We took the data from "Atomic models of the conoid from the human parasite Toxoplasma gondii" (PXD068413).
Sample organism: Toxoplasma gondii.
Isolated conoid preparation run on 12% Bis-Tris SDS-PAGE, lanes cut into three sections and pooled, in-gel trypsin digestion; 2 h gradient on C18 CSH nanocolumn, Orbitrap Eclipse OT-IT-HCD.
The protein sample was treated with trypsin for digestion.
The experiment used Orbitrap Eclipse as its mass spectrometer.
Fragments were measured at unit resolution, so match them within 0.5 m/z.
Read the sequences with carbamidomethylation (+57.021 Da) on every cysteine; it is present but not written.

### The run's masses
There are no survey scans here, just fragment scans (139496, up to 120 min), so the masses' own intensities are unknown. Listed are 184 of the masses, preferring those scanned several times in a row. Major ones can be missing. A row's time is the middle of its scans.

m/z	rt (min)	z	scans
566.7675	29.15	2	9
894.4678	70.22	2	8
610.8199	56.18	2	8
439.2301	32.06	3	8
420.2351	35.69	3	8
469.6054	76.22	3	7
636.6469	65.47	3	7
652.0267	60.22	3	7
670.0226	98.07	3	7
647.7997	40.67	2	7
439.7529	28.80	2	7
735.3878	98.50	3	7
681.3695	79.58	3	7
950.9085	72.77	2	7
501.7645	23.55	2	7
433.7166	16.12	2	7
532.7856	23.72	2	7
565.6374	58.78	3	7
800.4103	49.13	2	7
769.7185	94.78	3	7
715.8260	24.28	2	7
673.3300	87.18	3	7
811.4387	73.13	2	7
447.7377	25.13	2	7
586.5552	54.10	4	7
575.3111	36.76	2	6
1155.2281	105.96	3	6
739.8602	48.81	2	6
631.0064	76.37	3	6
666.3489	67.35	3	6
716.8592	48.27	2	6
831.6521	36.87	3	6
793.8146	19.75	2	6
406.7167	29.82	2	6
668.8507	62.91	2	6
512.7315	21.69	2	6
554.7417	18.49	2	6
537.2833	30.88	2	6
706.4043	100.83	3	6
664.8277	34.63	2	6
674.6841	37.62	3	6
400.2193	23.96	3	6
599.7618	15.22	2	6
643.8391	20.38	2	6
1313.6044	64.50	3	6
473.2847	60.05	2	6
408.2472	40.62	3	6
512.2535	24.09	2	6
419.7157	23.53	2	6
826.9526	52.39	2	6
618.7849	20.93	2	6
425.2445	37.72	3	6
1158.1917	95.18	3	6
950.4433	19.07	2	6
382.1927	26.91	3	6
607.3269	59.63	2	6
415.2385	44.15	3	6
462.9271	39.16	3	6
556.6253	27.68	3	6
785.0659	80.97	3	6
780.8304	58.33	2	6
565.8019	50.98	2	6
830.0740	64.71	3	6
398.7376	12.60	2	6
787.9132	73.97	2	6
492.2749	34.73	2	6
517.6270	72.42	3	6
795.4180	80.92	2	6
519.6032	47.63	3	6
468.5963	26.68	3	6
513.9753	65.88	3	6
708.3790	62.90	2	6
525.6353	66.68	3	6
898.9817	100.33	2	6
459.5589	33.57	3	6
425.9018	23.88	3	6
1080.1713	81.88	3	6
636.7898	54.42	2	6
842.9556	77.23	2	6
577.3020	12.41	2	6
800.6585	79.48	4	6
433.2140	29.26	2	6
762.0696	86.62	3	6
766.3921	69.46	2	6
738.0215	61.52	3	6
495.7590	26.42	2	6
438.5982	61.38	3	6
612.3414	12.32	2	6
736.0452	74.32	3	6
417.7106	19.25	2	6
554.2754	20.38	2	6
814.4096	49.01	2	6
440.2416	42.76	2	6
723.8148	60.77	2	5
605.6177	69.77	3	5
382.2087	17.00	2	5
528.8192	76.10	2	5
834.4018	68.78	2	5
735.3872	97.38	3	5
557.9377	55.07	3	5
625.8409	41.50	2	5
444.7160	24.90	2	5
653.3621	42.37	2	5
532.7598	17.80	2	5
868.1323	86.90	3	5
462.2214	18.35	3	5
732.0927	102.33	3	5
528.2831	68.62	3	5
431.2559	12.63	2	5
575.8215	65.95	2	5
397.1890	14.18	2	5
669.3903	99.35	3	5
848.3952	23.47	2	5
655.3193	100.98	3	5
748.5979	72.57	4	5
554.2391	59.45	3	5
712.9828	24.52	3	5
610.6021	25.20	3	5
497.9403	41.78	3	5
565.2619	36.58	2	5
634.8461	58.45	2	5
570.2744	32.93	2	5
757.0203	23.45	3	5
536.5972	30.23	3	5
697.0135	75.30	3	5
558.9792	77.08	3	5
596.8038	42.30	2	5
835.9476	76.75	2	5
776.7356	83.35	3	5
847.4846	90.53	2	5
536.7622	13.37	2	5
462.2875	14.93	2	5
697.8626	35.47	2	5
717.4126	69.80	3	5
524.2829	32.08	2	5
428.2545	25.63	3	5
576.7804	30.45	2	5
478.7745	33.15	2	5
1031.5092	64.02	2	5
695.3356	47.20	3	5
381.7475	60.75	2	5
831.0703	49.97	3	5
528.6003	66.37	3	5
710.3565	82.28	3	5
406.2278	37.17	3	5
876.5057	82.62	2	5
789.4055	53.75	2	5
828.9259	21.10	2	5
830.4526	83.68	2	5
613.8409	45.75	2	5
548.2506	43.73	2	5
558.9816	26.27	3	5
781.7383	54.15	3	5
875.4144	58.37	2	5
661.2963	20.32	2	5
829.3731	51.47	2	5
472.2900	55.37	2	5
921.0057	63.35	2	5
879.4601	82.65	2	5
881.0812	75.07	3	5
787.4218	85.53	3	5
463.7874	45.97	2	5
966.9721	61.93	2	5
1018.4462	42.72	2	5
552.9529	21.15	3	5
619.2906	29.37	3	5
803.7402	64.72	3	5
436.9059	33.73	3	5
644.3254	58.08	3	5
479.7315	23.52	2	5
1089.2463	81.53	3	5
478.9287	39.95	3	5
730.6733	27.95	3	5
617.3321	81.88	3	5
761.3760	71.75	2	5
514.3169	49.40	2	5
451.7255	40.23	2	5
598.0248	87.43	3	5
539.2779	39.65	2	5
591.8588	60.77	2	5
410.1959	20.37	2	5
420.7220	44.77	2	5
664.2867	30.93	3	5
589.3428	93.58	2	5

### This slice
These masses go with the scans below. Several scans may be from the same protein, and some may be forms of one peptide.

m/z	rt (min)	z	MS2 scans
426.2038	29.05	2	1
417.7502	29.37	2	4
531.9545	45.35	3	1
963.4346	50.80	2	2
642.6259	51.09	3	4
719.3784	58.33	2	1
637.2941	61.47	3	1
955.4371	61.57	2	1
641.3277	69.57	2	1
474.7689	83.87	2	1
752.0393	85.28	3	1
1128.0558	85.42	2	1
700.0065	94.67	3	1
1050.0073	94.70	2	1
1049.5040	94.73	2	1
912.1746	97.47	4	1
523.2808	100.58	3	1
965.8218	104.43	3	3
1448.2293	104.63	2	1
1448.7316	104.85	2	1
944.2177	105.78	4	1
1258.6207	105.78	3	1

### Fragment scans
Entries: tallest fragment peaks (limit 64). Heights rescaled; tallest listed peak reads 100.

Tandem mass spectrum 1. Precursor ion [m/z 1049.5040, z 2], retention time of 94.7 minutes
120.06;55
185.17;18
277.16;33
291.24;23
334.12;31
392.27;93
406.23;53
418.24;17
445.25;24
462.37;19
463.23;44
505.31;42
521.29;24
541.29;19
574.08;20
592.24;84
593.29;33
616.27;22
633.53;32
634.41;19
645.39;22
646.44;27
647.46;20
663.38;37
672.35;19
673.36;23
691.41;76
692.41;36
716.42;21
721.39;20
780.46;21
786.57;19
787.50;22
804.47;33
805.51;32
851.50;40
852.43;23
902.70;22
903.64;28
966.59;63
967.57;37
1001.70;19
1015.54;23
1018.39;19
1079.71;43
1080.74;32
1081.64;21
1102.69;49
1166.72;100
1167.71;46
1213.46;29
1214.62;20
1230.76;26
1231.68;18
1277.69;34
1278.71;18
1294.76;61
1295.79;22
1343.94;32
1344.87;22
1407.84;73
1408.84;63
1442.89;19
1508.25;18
Suggested sequence: ADFEEVLQSLDAM[+15.9949]QITGSK (high, 99%)
Identified fragments: 291.24 = y3, 392.27 = y4, 505.31 = y5, 633.53 = y6, 780.46 = y7, 851.50 = y8, 966.59 = y9, 1079.71 = y10, 1166.72 = y11, 1294.76 = y12, 1407.84 = y13, 334.12 = b3, 463.23 = b4, 592.24 = b5, 691.41 = b6, 804.47 = b7, 445.25 = b4-H2O, 673.36 = b6-H2O, 786.57 = b7-H2O, 787.50 = b7-NH3, 1230.76 = b11-NH3, 663.38 = a6, 120.06 = immonium F, 593.29 = b5 iso1, 692.41 = b6 iso1, 852.43 = y8 iso1, 967.57 = y9 iso1, 1080.74 = y10 iso1, 1167.71 = y11 iso1, 1231.68 = b11-NH3 iso1, 1295.79 = y12 iso1, 1408.84 = y13 iso1

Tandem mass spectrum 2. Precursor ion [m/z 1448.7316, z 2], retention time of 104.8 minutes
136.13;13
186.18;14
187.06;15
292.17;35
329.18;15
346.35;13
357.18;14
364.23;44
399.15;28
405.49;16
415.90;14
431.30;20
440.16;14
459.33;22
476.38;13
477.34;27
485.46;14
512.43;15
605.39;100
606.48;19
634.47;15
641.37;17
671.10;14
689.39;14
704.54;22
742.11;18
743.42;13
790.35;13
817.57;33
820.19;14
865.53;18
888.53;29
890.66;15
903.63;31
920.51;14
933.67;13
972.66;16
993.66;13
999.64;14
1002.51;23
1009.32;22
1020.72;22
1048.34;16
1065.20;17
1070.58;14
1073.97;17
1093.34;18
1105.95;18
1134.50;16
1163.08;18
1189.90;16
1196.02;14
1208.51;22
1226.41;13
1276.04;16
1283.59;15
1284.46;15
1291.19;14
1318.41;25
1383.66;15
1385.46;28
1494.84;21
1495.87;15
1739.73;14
Suggested sequence: LYQAEGVPTEALEYTDNLALVGALCGK at M+1 (fairly high, 90%)
Identified fragments: 364.23 = y3, 477.34 = y4, 704.54 = y7, 817.57 = y8, 888.53 = y9, 1494.84 = y14, 476.38 = b4, 186.18 = y2-H2O, 743.42 = b7-H2O, 1070.58 = b10-H2O, 1383.66 = b13-H2O, 634.47 = a6, 459.33 = b4-NH3 or y4-H2O, 605.39 = y6 or b5, 136.13 = immonium Y, 1495.87 = y14 iso1

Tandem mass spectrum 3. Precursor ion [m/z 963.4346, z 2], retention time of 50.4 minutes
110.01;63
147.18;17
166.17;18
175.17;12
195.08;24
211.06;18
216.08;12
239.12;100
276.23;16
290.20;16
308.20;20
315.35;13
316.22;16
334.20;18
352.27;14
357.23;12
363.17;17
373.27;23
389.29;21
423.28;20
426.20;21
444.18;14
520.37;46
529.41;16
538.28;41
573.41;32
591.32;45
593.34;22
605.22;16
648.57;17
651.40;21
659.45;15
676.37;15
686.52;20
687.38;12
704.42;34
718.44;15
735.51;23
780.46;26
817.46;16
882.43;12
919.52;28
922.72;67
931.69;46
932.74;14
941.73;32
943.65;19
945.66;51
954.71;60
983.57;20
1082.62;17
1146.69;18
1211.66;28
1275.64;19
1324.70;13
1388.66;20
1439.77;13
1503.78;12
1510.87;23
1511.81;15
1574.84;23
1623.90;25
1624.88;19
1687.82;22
Suggested sequence: HTIADIEYTCEGM[+15.9949]LEK (high, 99%)
Identified fragments: 147.18 = y1, 276.23 = y2, 389.29 = y3, 593.34 = y5, 882.43 = y7, 983.57 = y8, 1275.64 = y10, 1388.66 = y11, 1503.78 = y12, 1574.84 = y13, 1687.82 = y14, 239.12 = b2, 352.27 = b3, 423.28 = b4, 538.28 = b5, 651.40 = b6, 780.46 = b7, 943.65 = b8, 704.42 = y6-H2O, 334.20 = b3-H2O, 520.37 = b5-H2O, 211.06 = a2, 954.71 = prec-H2O²⁺

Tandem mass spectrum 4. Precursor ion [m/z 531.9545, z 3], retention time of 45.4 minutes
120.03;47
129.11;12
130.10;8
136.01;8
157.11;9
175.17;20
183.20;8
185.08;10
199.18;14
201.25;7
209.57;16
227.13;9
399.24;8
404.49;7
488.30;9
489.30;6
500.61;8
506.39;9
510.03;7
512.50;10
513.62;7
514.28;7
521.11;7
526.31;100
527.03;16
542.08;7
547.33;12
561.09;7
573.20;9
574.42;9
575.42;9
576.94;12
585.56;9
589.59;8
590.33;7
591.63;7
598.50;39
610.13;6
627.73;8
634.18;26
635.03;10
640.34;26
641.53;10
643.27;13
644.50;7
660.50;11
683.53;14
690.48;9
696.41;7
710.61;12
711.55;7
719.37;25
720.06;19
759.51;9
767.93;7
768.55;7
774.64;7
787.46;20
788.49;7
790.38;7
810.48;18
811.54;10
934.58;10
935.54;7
Suggested sequence: RLEPSGFFLESRR (high, 99%)
Identified fragments: 175.17 = y1, 547.33 = y4, 660.50 = y5, 404.49 = y6²⁺, 506.39 = y8²⁺, 598.50 = y10²⁺, 719.37 = y12²⁺, 399.24 = b3, 640.34 = b6, 787.46 = b7, 934.58 = b8, 157.11 = y1-H2O, 129.11 = a1, 710.61 = b12²⁺ or y12-H2O²⁺, 526.31 = prec-H2O³⁺, 120.03 = immonium F, 641.53 = b6 iso1, 788.49 = b7 iso1, 935.54 = b8 iso1

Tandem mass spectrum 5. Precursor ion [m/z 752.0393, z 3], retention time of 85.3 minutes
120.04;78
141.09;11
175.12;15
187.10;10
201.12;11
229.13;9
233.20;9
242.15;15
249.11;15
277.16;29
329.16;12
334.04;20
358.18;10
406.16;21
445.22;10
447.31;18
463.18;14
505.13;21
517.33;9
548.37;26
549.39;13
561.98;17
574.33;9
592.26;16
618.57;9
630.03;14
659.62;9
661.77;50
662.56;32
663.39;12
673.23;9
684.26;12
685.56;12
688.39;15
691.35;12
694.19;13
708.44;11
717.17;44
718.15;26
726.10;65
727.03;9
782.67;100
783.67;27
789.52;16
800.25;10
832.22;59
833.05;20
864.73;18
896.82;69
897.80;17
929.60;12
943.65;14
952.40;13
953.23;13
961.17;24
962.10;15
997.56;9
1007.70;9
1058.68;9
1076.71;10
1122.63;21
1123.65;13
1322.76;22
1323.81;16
Relative to scan 1, the neutral mass is about 156.10 Da heavier. Recurring here: that scan's b4, b5 and b6. Shifted by that mass: scan 1's y3 to 447.31 (y4 here), y4 to 548.37 (y5 here), y6 to 789.52 (y7 here), y8 to 1007.70 (y9 here), y9 to 1122.63 (y10 here).
Suggested sequence: ADFEEVLQSLDAM[+15.9949]QITGSKR (high, 99%)
Identified fragments: 175.12 = y1, 447.31 = y4, 548.37 = y5, 789.52 = y7, 1007.70 = y9, 1122.63 = y10, 561.98 = y10²⁺, 618.57 = y11²⁺, 1322.76 = y12, 661.77 = y12²⁺, 726.10 = y13²⁺, 782.67 = y14²⁺, 832.22 = y15²⁺, 896.82 = y16²⁺, 961.17 = y17²⁺, 187.10 = b2, 463.18 = b4, 592.26 = b5, 691.35 = b6, 445.22 = b4-H2O, 574.33 = b5-H2O, 120.04 = immonium F, 1123.65 = y10 iso1, 1323.81 = y12 iso1

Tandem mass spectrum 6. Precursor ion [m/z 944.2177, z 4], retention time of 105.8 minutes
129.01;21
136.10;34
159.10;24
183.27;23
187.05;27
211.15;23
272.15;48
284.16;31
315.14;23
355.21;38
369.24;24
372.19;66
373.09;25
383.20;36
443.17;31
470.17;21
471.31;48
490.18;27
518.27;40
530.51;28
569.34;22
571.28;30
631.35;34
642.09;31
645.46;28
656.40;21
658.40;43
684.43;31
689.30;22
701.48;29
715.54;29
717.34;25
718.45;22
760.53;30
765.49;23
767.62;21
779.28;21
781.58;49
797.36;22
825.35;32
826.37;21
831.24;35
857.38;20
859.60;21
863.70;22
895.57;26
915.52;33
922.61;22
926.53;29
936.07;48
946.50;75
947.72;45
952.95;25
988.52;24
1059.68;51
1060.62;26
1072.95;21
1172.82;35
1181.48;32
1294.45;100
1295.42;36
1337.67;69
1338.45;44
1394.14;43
Suggested sequence: DAQGVPDAAYISPQSEEILEEACQLLSVDDAALKK (high, 99%)
Identified fragments: 530.51 = y5, 645.46 = y6, 760.53 = y7, 859.60 = y8, 946.50 = y9, 1059.68 = y10, 1172.82 = y11, 895.57 = y16²⁺, 1072.95 = y19²⁺, 1181.48 = y21²⁺, 1394.14 = y25²⁺, 187.05 = b2, 315.14 = b3, 372.19 = b4, 471.31 = b5, 825.35 = b9, 988.52 = b10, 159.10 = a2, 797.36 = a9, 136.10 = immonium Y, 826.37 = b9 iso1, 1060.62 = y10 iso1

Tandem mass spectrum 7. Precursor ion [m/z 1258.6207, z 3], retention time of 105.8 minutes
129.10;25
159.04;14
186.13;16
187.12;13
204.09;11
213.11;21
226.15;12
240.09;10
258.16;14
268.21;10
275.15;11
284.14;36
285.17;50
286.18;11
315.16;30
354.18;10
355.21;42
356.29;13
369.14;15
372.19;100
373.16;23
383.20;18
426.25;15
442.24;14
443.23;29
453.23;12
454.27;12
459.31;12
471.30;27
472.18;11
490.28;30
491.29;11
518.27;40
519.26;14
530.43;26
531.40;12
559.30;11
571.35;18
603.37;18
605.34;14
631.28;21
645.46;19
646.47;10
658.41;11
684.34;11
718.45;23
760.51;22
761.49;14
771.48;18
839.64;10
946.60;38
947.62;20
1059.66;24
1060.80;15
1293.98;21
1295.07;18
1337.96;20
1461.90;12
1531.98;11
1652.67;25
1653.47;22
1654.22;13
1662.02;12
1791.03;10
Same neutral mass as scan 6, in a different charge state and at about the same time. Recurring here: that scan's b3, b4, b5, y5, y6, y7, y9 and y10.
Suggested sequence: DAQGVPDAAYISPQSEEILEEACQLLSVDDAALKK (fairly high, 90%)
Identified fragments: 275.15 = y2, 459.31 = y4, 530.43 = y5, 645.46 = y6, 760.51 = y7, 946.60 = y9, 1059.66 = y10, 1531.98 = y14, 1293.98 = y23²⁺, 1652.67 = y30²⁺, 315.16 = b3, 372.19 = b4, 471.30 = b5, 258.16 = y2-NH3, 354.18 = b4-H2O, 355.21 = b4-NH3, 453.23 = b5-H2O, 159.04 = a2, 356.29 = b4-NH3 iso1, 373.16 = b4 iso1, 472.18 = b5 iso1, 531.40 = y5 iso1, 646.47 = y6 iso1, 761.49 = y7 iso1, 947.62 = y9 iso1, 1060.80 = y10 iso1

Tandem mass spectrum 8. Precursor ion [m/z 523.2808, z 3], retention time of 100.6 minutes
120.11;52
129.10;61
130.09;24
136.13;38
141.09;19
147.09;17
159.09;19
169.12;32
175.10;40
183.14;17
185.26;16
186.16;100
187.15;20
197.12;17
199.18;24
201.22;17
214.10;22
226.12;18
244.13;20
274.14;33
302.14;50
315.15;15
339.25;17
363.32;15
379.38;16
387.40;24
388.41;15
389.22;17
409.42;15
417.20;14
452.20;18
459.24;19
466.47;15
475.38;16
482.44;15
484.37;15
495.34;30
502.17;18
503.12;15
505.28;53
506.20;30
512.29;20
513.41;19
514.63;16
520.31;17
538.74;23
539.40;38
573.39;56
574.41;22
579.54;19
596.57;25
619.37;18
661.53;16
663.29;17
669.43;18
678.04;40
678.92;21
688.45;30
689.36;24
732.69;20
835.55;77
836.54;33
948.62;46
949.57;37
Suggested sequence: NVYDKLFDWLVR (high, 99%)
Identified fragments: 175.10 = y1, 274.14 = y2, 387.40 = y3, 573.39 = y4, 688.45 = y5, 835.55 = y6, 948.62 = y7, 596.57 = y9²⁺, 678.04 = y10²⁺, 214.10 = b2, 197.12 = b2-NH3, 186.16 = a2, 120.11 = immonium F, 136.13 = immonium Y, 159.09 = immonium W, 574.41 = y4 iso1, 836.54 = y6 iso1

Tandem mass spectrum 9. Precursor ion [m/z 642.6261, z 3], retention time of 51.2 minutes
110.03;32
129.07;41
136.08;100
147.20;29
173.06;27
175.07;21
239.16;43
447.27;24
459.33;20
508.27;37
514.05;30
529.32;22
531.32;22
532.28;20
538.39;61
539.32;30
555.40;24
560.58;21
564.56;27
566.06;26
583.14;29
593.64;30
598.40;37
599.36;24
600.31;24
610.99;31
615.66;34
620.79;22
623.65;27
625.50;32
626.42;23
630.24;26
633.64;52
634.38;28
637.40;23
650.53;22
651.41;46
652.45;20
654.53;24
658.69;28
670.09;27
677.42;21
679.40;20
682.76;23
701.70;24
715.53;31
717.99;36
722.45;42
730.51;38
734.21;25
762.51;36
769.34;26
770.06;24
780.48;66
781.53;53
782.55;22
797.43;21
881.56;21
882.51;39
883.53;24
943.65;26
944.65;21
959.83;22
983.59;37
The same neutral mass as scan 3, at another charge. The peaks in common include scan 3's b2, b5, b6, b7, b8, y1, y7 and y8.
Suggested sequence: HTIADIEYTCEGM[+15.9949]LEK (high, 99%)
Identified fragments: 147.20 = y1, 722.45 = y6, 882.51 = y7, 983.59 = y8, 239.16 = b2, 538.39 = b5, 651.41 = b6, 780.48 = b7, 943.65 = b8, 769.34 = b13²⁺, 762.51 = b7-H2O, 514.05 = b9-H2O²⁺, 881.56 = b15-H2O²⁺, 136.08 = immonium Y, 652.45 = b6 iso1, 883.53 = y7 iso1

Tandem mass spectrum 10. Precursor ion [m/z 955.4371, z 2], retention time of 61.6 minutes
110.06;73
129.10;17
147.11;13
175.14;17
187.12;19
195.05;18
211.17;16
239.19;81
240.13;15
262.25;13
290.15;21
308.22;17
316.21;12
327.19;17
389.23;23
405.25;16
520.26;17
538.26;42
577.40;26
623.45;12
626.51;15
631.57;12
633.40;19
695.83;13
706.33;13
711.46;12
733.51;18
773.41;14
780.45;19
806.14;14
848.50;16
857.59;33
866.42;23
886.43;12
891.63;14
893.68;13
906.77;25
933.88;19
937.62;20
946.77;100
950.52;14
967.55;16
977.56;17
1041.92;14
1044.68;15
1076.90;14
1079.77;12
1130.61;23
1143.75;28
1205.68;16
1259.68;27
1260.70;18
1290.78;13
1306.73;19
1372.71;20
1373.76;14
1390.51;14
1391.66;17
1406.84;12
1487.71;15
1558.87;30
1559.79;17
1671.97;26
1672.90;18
Against scan 3, this peptide measures about 16.00 Da lighter. Shared peaks include that scan's b2, b5, b7, y1 and y3. Moved by the same mass: scan 3's y5 to 577.40, y7 to 866.42, y8 to 967.55, y10 to 1259.68, y11 to 1372.71.
Suggested sequence: HTIADIEYTCEGMLEK (high, 99%)
Identified fragments: 147.11 = y1, 389.23 = y3, 577.40 = y5, 706.33 = y6, 866.42 = y7, 967.55 = y8, 1130.61 = y9, 1259.68 = y10, 1372.71 = y11, 1487.71 = y12, 1558.87 = y13, 1671.97 = y14, 239.19 = b2, 538.26 = b5, 780.45 = b7, 1044.68 = b9, 129.10 = y1-H2O, 848.50 = y7-H2O, 950.52 = y8-NH3, 405.25 = b4-H2O, 633.40 = b6-H2O, 211.17 = a2, 623.45 = a6, 520.26 = b5-H2O or y4, 946.77 = prec-H2O²⁺, 1260.70 = y10 iso1, 1373.76 = y11 iso1, 1559.79 = y13 iso1, 1672.90 = y14 iso1

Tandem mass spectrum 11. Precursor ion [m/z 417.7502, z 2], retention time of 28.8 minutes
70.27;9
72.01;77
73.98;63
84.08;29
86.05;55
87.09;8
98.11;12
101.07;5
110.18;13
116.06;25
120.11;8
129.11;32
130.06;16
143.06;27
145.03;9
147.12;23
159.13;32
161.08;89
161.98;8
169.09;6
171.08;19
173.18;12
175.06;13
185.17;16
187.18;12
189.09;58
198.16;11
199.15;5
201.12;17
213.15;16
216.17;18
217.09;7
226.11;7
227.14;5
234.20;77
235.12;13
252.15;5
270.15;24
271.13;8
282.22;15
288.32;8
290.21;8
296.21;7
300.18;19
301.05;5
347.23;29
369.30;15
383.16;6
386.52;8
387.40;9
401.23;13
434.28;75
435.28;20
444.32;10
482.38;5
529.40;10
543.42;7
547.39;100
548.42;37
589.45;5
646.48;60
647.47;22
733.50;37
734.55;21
Suggested sequence: TSVLSLSK (high, 99%)
Identified fragments: 147.12 = y1, 234.20 = y2, 347.23 = y3, 434.28 = y4, 547.39 = y5, 646.48 = y6, 733.50 = y7, 189.09 = b2, 288.32 = b3, 401.23 = b4, 129.11 = y1-H2O, 216.17 = y2-H2O, 529.40 = y5-H2O, 171.08 = b2-H2O, 270.15 = b3-H2O, 383.16 = b4-H2O, 73.98 = a1, 161.08 = a2, 72.01 = immonium V, 86.05 = immonium L/I, 435.28 = y4 iso1, 548.42 = y5 iso1, 647.47 = y6 iso1, 734.55 = y7 iso1

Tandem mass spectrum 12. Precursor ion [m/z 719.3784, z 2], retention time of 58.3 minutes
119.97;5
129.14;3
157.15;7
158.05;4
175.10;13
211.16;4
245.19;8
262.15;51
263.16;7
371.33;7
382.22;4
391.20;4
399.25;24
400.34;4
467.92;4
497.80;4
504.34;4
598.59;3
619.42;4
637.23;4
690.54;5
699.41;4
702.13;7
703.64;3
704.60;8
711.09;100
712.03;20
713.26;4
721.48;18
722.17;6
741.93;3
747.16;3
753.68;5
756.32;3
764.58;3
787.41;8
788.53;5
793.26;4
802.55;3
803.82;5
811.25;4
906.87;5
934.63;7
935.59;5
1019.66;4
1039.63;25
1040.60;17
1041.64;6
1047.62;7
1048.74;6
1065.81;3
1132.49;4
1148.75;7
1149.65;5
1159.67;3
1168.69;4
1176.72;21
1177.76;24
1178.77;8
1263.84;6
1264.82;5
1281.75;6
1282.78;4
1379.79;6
Relative to scan 4, this peptide measures about 156.10 Da lighter. Shared peaks include that scan's b3, b7, b8 and y1. Shifted by that mass: that scan's y4 to 391.20 (y3 here), y5 to 504.34 (y4 here).
Suggested sequence: RLEPSGFFLESR (high, 99%)
Identified fragments: 175.10 = y1, 262.15 = y2, 391.20 = y3, 504.34 = y4, 1039.63 = y9, 1168.69 = y10, 1281.75 = y11, 399.25 = b3, 787.41 = b7, 934.63 = b8, 1047.62 = b9, 1176.72 = b10, 157.15 = y1-H2O, 245.19 = y2-NH3, 382.22 = b3-NH3, 1159.67 = b10-NH3, 129.14 = a1, 371.33 = a3, 1019.66 = a9, 1148.75 = a10, 400.34 = b3 iso1, 788.53 = b7 iso1, 935.59 = b8 iso1, 1040.60 = y9 iso1, 1282.78 = y11 iso1

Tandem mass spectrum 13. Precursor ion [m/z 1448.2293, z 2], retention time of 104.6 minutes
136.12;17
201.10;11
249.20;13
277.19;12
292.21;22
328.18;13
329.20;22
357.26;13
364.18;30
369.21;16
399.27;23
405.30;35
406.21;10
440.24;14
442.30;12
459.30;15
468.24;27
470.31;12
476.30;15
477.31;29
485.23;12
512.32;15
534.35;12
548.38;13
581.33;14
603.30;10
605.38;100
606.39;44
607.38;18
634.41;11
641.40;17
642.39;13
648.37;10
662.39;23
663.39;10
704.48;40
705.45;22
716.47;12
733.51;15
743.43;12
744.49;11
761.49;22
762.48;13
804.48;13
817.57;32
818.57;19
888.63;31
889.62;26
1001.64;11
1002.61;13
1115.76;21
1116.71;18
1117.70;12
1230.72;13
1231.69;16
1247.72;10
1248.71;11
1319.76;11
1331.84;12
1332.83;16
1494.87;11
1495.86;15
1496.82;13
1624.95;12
Suggested sequence: LYQAEGVPTEALEYTDNLALVGALCGK (high, 99%)
Identified fragments: 364.18 = y3, 477.31 = y4, 548.38 = y5, 704.48 = y7, 817.57 = y8, 888.63 = y9, 1001.64 = y10, 1115.76 = y11, 1230.72 = y12, 1331.84 = y13, 1494.87 = y14, 277.19 = b2, 405.30 = b3, 476.30 = b4, 662.39 = b6, 761.49 = b7, 743.43 = b7-H2O, 249.20 = a2, 634.41 = a6, 733.51 = a7, 459.30 = b4-NH3 or y4-H2O, 605.38 = y6 or b5, 136.12 = immonium Y, 406.21 = b3 iso1, 663.39 = b6 iso1, 705.45 = y7 iso1, 762.48 = b7 iso1, 818.57 = y8 iso1, 1116.71 = y11 iso1

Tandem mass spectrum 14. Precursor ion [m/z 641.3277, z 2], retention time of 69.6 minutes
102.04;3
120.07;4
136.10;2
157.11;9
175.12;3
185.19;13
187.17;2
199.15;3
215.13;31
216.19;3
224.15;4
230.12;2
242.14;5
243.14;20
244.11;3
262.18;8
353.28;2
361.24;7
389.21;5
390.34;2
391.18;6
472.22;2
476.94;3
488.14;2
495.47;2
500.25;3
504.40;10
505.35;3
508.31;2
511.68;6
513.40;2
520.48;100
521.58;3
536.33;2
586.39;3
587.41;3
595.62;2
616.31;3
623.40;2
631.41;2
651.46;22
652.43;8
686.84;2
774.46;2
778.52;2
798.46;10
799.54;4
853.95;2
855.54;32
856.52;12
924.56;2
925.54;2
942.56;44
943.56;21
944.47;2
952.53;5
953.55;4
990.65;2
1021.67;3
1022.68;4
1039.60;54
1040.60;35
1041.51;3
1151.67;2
Relative to scan 12, this peptide measures about 156.10 Da lighter. The peaks in common include scan 12's y1, y2, y3, y4 and y9. Shifted by that mass: scan 12's b3 to 243.14 (b2 here), b7 to 631.41 (b6 here), b8 to 778.52 (b7 here).
Suggested sequence: LEPSGFFLESR (high, 99%)
Identified fragments: 175.12 = y1, 262.18 = y2, 391.18 = y3, 504.40 = y4, 651.46 = y5, 798.46 = y6, 855.54 = y7, 942.56 = y8, 1039.60 = y9, 520.48 = y9²⁺, 243.14 = b2, 631.41 = b6, 778.52 = b7, 157.11 = y1-H2O, 924.56 = y8-H2O, 925.54 = y8-NH3, 1021.67 = y9-H2O, 1151.67 = y10-NH3, 215.13 = a2, 120.07 = immonium F, 505.35 = y4 iso1, 652.43 = y5 iso1, 799.54 = y6 iso1, 856.52 = y7 iso1, 943.56 = y8 iso1, 1040.60 = y9 iso1

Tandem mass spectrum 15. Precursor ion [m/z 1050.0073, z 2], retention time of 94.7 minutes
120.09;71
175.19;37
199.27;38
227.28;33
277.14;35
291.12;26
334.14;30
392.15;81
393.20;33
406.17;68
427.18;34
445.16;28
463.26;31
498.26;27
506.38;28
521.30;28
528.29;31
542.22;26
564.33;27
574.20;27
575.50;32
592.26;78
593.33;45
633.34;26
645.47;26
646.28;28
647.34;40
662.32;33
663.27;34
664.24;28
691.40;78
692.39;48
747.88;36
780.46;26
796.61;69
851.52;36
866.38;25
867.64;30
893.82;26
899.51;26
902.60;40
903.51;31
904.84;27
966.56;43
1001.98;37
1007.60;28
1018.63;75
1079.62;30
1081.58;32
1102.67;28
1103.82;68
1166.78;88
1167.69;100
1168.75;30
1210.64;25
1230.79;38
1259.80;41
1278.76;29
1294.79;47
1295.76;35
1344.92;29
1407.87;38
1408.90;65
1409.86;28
Suggested sequence: ADFEEVLQSLDAM[+15.9949]QITGSK at M+1 (high, 99%)
Identified fragments: 291.12 = y3, 392.15 = y4, 633.34 = y6, 780.46 = y7, 851.52 = y8, 966.56 = y9, 1079.62 = y10, 1166.78 = y11, 1294.79 = y12, 1407.87 = y13, 334.14 = b3, 463.26 = b4, 592.26 = b5, 691.40 = b6, 445.16 = b4-H2O, 574.20 = b5-H2O, 564.33 = a5, 120.09 = immonium F, 1295.76 = y12 iso1

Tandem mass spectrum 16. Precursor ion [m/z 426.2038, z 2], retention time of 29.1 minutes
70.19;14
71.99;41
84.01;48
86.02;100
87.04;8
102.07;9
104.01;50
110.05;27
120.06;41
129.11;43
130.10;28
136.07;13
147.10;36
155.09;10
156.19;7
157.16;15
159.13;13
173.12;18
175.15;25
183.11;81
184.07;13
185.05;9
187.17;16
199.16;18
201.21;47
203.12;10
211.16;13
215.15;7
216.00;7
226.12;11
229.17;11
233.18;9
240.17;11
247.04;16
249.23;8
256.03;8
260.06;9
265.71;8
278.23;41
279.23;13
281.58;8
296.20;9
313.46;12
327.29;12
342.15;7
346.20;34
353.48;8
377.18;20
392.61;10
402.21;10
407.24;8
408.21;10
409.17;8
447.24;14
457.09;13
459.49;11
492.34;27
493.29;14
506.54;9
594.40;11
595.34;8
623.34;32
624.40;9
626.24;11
Suggested sequence: EVMDVMK (high, 98%)
Identified fragments: 147.10 = y1, 278.23 = y2, 377.18 = y3, 492.34 = y4, 623.34 = y5, 229.17 = b2, 129.11 = y1-H2O, 211.16 = b2-H2O, 342.15 = b3-H2O, 102.07 = a1, 201.21 = a2, 71.99 = immonium V, 104.01 = immonium M, 624.40 = y5 iso1

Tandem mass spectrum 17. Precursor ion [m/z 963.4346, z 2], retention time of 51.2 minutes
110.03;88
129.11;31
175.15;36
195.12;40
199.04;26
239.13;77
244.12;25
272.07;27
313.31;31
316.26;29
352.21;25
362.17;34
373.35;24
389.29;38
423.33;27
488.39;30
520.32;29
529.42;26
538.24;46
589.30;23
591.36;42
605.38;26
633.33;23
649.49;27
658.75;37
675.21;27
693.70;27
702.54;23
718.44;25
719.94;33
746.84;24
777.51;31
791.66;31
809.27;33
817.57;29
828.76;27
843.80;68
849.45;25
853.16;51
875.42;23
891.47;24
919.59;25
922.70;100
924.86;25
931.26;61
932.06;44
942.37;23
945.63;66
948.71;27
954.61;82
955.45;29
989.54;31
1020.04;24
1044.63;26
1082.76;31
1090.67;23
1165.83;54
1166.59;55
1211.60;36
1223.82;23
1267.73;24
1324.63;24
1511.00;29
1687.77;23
Same precursor as scan 3. The peaks in common include that scan's b2, b3, b4, b5, y3 and y14.
Suggested sequence: HTIADIEYTCEGM[+15.9949]LEK (fairly high, 90%)
Identified fragments: 389.29 = y3, 1687.77 = y14, 239.13 = b2, 352.21 = b3, 423.33 = b4, 538.24 = b5, 1044.63 = b9, 129.11 = y1-H2O, 520.32 = b5-H2O, 633.33 = b6-H2O, 954.61 = prec-H2O²⁺

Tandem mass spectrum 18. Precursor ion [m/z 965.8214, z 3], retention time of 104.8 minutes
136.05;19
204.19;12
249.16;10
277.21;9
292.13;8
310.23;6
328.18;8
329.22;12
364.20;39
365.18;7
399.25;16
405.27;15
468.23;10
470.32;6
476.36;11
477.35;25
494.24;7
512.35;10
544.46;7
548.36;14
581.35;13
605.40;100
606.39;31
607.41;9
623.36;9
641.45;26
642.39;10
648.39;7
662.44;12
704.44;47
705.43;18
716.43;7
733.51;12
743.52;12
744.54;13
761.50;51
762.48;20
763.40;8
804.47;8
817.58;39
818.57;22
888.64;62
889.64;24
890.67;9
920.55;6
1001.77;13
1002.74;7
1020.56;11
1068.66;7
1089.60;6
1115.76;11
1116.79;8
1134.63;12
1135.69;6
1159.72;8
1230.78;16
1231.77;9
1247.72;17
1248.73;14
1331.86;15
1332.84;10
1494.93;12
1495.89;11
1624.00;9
Same neutral mass as scan 13, in a different charge state and at about the same time. Shared peaks include that scan's y7, y8, y9, y10, y11, y12, y13 and y14.
Suggested sequence: LYQAEGVPTEALEYTDNLALVGALCGK (high, 99%)
Identified fragments: 204.19 = y2, 364.20 = y3, 477.35 = y4, 548.36 = y5, 704.44 = y7, 817.58 = y8, 888.64 = y9, 1001.77 = y10, 1115.76 = y11, 1230.78 = y12, 1331.86 = y13, 1494.93 = y14, 1624.00 = y15, 277.21 = b2, 405.27 = b3, 476.36 = b4, 662.44 = b6, 761.50 = b7, 1159.72 = b11, 743.52 = b7-H2O, 744.54 = b7-NH3, 249.16 = a2, 733.51 = a7, 605.40 = y6 or b5, 136.05 = immonium Y, 365.18 = y3 iso1, 705.43 = y7 iso1, 762.48 = b7 iso1, 818.57 = y8 iso1, 889.64 = y9 iso1, 1002.74 = y10 iso1, 1116.79 = y11 iso1, 1231.77 = y12 iso1, 1332.84 = y13 iso1, 1495.89 = y14 iso1

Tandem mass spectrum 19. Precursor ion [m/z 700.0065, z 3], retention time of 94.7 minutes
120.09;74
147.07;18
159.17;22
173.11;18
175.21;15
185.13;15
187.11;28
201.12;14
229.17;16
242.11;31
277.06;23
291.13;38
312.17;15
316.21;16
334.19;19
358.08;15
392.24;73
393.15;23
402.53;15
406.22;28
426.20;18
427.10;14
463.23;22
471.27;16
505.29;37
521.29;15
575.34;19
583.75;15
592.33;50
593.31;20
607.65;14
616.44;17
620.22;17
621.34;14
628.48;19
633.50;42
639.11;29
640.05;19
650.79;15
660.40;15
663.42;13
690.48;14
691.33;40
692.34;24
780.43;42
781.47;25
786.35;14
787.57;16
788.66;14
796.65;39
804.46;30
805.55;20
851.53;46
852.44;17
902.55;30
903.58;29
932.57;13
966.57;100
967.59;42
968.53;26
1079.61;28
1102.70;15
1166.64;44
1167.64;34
Same neutral mass as scan 1, in a different charge state and at about the same time. The peaks in common include scan 1's y4, y5, y6, y7, y8, y9, y10 and y11.
Suggested sequence: ADFEEVLQSLDAM[+15.9949]QITGSK (high, 99%)
Identified fragments: 147.07 = y1, 291.13 = y3, 392.24 = y4, 505.29 = y5, 633.50 = y6, 780.43 = y7, 851.53 = y8, 966.57 = y9, 1079.61 = y10, 1166.64 = y11, 583.75 = y11²⁺, 187.11 = b2, 334.19 = b3, 463.23 = b4, 592.33 = b5, 691.33 = b6, 804.46 = b7, 932.57 = b8, 616.44 = y6-NH3, 316.21 = b3-H2O, 786.35 = b7-H2O, 159.17 = a2, 120.09 = immonium F, 393.15 = y4 iso1, 593.31 = b5 iso1, 781.47 = y7 iso1, 805.55 = b7 iso1, 852.44 = y8 iso1, 967.59 = y9 iso1, 1167.64 = y11 iso1

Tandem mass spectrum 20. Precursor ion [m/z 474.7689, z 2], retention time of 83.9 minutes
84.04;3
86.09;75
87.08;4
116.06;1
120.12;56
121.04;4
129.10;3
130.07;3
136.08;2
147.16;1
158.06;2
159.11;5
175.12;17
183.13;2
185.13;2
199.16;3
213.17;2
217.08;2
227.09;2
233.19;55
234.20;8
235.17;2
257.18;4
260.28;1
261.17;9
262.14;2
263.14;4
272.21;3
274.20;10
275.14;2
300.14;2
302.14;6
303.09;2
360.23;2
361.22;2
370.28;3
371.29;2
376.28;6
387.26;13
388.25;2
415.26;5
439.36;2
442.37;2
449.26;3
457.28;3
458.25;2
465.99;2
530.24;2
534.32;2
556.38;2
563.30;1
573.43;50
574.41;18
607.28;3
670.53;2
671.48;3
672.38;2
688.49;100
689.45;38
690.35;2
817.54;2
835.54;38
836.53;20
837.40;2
Against scan 8, this peptide measures about 619.30 Da lighter. Shared peaks include that scan's y1, y2, y3, y4, y5 and y6.
Suggested sequence: LFDWLVR (high, 99%)
Identified fragments: 175.12 = y1, 274.20 = y2, 387.26 = y3, 573.43 = y4, 688.49 = y5, 835.54 = y6, 261.17 = b2, 376.28 = b3, 158.06 = y1-NH3, 257.18 = y2-NH3, 370.28 = y3-NH3, 556.38 = y4-NH3, 671.48 = y5-NH3, 233.19 = a2, 465.99 = prec-H2O²⁺, 120.12 = immonium F, 159.11 = immonium W, 388.25 = y3 iso1, 574.41 = y4 iso1, 672.38 = y5-NH3 iso1, 689.45 = y5 iso1, 836.53 = y6 iso1

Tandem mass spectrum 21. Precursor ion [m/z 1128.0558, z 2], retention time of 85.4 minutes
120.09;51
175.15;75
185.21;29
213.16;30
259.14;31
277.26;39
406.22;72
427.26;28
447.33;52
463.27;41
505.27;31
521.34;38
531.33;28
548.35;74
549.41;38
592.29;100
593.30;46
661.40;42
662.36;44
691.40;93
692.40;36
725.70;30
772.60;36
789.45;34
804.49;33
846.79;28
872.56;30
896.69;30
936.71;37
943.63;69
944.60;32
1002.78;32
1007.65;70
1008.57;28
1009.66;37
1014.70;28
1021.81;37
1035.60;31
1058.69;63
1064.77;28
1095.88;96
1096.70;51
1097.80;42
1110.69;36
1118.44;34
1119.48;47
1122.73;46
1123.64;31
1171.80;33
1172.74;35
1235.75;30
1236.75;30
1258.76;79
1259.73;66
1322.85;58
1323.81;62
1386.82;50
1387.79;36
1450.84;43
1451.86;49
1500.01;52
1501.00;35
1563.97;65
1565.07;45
Suggested sequence: ADFEEVLQSLDAM[+15.9949]QITGSKR at M+1 (high, 99%)
Identified fragments: 175.15 = y1, 447.33 = y4, 548.35 = y5, 661.40 = y6, 789.45 = y7, 936.71 = y8, 1007.65 = y9, 1122.73 = y10, 1235.75 = y11, 1322.85 = y12, 1450.84 = y13, 1563.97 = y14, 896.69 = y16²⁺, 463.27 = b4, 592.29 = b5, 691.40 = b6, 804.49 = b7, 531.33 = y5-NH3, 1118.44 = prec-H2O²⁺, 120.09 = immonium F, 593.30 = b5 iso1, 692.40 = b6 iso1, 1008.57 = y9 iso1, 1123.64 = y10 iso1, 1451.86 = y13 iso1, 1565.07 = y14 iso1

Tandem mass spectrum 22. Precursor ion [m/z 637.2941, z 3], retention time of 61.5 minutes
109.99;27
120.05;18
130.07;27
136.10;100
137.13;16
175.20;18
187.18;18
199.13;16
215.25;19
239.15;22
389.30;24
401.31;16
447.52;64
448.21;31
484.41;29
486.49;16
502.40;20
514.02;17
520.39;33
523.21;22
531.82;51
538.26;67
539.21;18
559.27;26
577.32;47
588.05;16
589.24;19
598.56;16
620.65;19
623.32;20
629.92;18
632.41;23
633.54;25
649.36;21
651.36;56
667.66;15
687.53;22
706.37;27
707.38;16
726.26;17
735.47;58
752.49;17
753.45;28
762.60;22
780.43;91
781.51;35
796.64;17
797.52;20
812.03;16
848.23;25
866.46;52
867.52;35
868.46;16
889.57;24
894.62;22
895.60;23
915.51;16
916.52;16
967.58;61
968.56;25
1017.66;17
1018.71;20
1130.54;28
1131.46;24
The same neutral mass as scan 10, in a different charge state and at about the same time. The peaks in common include that scan's b5, b7, y3, y5, y6, y7, y8 and y9.
Suggested sequence: HTIADIEYTCEGMLEK (high, 99%)
Identified fragments: 389.30 = y3, 520.39 = y4, 577.32 = y5, 706.37 = y6, 866.46 = y7, 967.58 = y8, 484.41 = y8²⁺, 1130.54 = y9, 239.15 = b2, 120.05 = b2²⁺, 538.26 = b5, 651.36 = b6, 780.43 = b7, 667.66 = b11²⁺, 735.47 = y12-H2O²⁺, 514.02 = b9-H2O²⁺, 752.49 = b13-H2O²⁺ or a7, 136.10 = immonium Y, 539.21 = b5 iso1, 781.51 = b7 iso1, 867.52 = y7 iso1, 968.56 = y8 iso1, 1131.46 = y9 iso1

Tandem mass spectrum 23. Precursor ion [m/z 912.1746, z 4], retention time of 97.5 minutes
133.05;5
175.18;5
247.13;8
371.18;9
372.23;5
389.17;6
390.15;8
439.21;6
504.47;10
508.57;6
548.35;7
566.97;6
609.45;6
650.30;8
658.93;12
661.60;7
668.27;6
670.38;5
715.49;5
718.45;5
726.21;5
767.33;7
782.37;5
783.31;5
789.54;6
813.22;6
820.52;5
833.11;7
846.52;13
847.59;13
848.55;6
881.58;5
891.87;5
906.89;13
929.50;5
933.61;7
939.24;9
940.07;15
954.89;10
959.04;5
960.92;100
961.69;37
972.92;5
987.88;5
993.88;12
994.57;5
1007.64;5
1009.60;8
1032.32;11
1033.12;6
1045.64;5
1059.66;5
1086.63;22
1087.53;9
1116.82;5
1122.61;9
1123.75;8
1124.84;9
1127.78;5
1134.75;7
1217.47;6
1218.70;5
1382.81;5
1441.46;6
Relative to scan 5, the neutral mass is about 1391.57 Da heavier. Recurring here: scan 5's y1, y5, y7, y9 and y10.
Suggested sequence: N[+0.9840]GGCYDVPGIDDKADFEEVLQSLDAM[+15.9949]QITGSKR (medium, 75%)
Identified fragments: 175.18 = y1, 548.35 = y5, 661.60 = y6, 789.54 = y7, 1007.64 = y9, 504.47 = y9²⁺, 1122.61 = y10, 1127.78 = y20²⁺, 993.88 = y27³⁺, 1086.63 = y29³⁺, 668.27 = b6, 767.33 = b7, 650.30 = b6-H2O, 846.52 = b8-H2O, 954.89 = y26-H2O³⁺ or y26-NH3³⁺, 960.92 = y17²⁺ or y26³⁺, 1123.75 = y10 iso1

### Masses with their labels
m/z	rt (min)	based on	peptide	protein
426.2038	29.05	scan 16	EVMDVMK	Myosin-B/C (O00936)
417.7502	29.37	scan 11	TSVLSLSK	Myosin-B/C (O00936)
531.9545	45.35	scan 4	RLEPSGFFLESRR	Myosin-B/C (O00936)
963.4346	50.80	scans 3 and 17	HTIADIEYTCEGM[+15.9949]LEK	Myosin-B/C (O00936)
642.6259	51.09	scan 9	HTIADIEYTCEGM[+15.9949]LEK	Myosin-B/C (O00936)
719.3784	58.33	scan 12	RLEPSGFFLESR	Myosin-B/C (O00936)
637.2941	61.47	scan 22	HTIADIEYTCEGMLEK	Myosin-B/C (O00936)
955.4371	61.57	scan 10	HTIADIEYTCEGMLEK	Myosin-B/C (O00936)
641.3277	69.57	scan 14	LEPSGFFLESR	Myosin-B/C (O00936)
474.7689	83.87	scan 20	LFDWLVR	Myosin-B/C (O00936)
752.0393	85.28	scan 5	ADFEEVLQSLDAM[+15.9949]QITGSKR	Myosin-B/C (O00936)
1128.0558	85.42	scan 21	ADFEEVLQSLDAM[+15.9949]QITGSKR at M+1	Myosin-B/C (O00936)
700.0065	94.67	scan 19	ADFEEVLQSLDAM[+15.9949]QITGSK	Myosin-B/C (O00936)
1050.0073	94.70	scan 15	ADFEEVLQSLDAM[+15.9949]QITGSK at M+1	Myosin-B/C (O00936)
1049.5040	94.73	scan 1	ADFEEVLQSLDAM[+15.9949]QITGSK	Myosin-B/C (O00936)
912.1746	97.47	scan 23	N[+0.9840]GGCYDVPGIDDKADFEEVLQSLDAM[+15.9949]QITGSKR (uncertain)	Myosin-B/C (O00936), if the peptide is right
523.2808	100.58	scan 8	NVYDKLFDWLVR	Myosin-B/C (O00936)
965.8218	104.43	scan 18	LYQAEGVPTEALEYTDNLALVGALCGK	Myosin-B/C (O00936)
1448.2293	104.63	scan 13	LYQAEGVPTEALEYTDNLALVGALCGK	Myosin-B/C (O00936)
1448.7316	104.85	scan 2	LYQAEGVPTEALEYTDNLALVGALCGK at M+1	Myosin-B/C (O00936)
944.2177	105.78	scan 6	DAQGVPDAAYISPQSEEILEEACQLLSVDDAALKK	Myosin-B/C (O00936)
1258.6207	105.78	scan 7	DAQGVPDAAYISPQSEEILEEACQLLSVDDAALKK	Myosin-B/C (O00936)

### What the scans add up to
- Scans 1, 2, 3, 4, 5, 6, 7, 8, 9, 10, 11, 12, 13, 14, 15, 16, 17, 18, 19, 20, 21 and 22: 12 peptides of Myosin-B/C (O00936). These scans cover residues 340-359, 381-415, 440-459, 518-544, 573-585, 595-610 and 618-624 of its 1171 residues. Scan 23 may belong here too.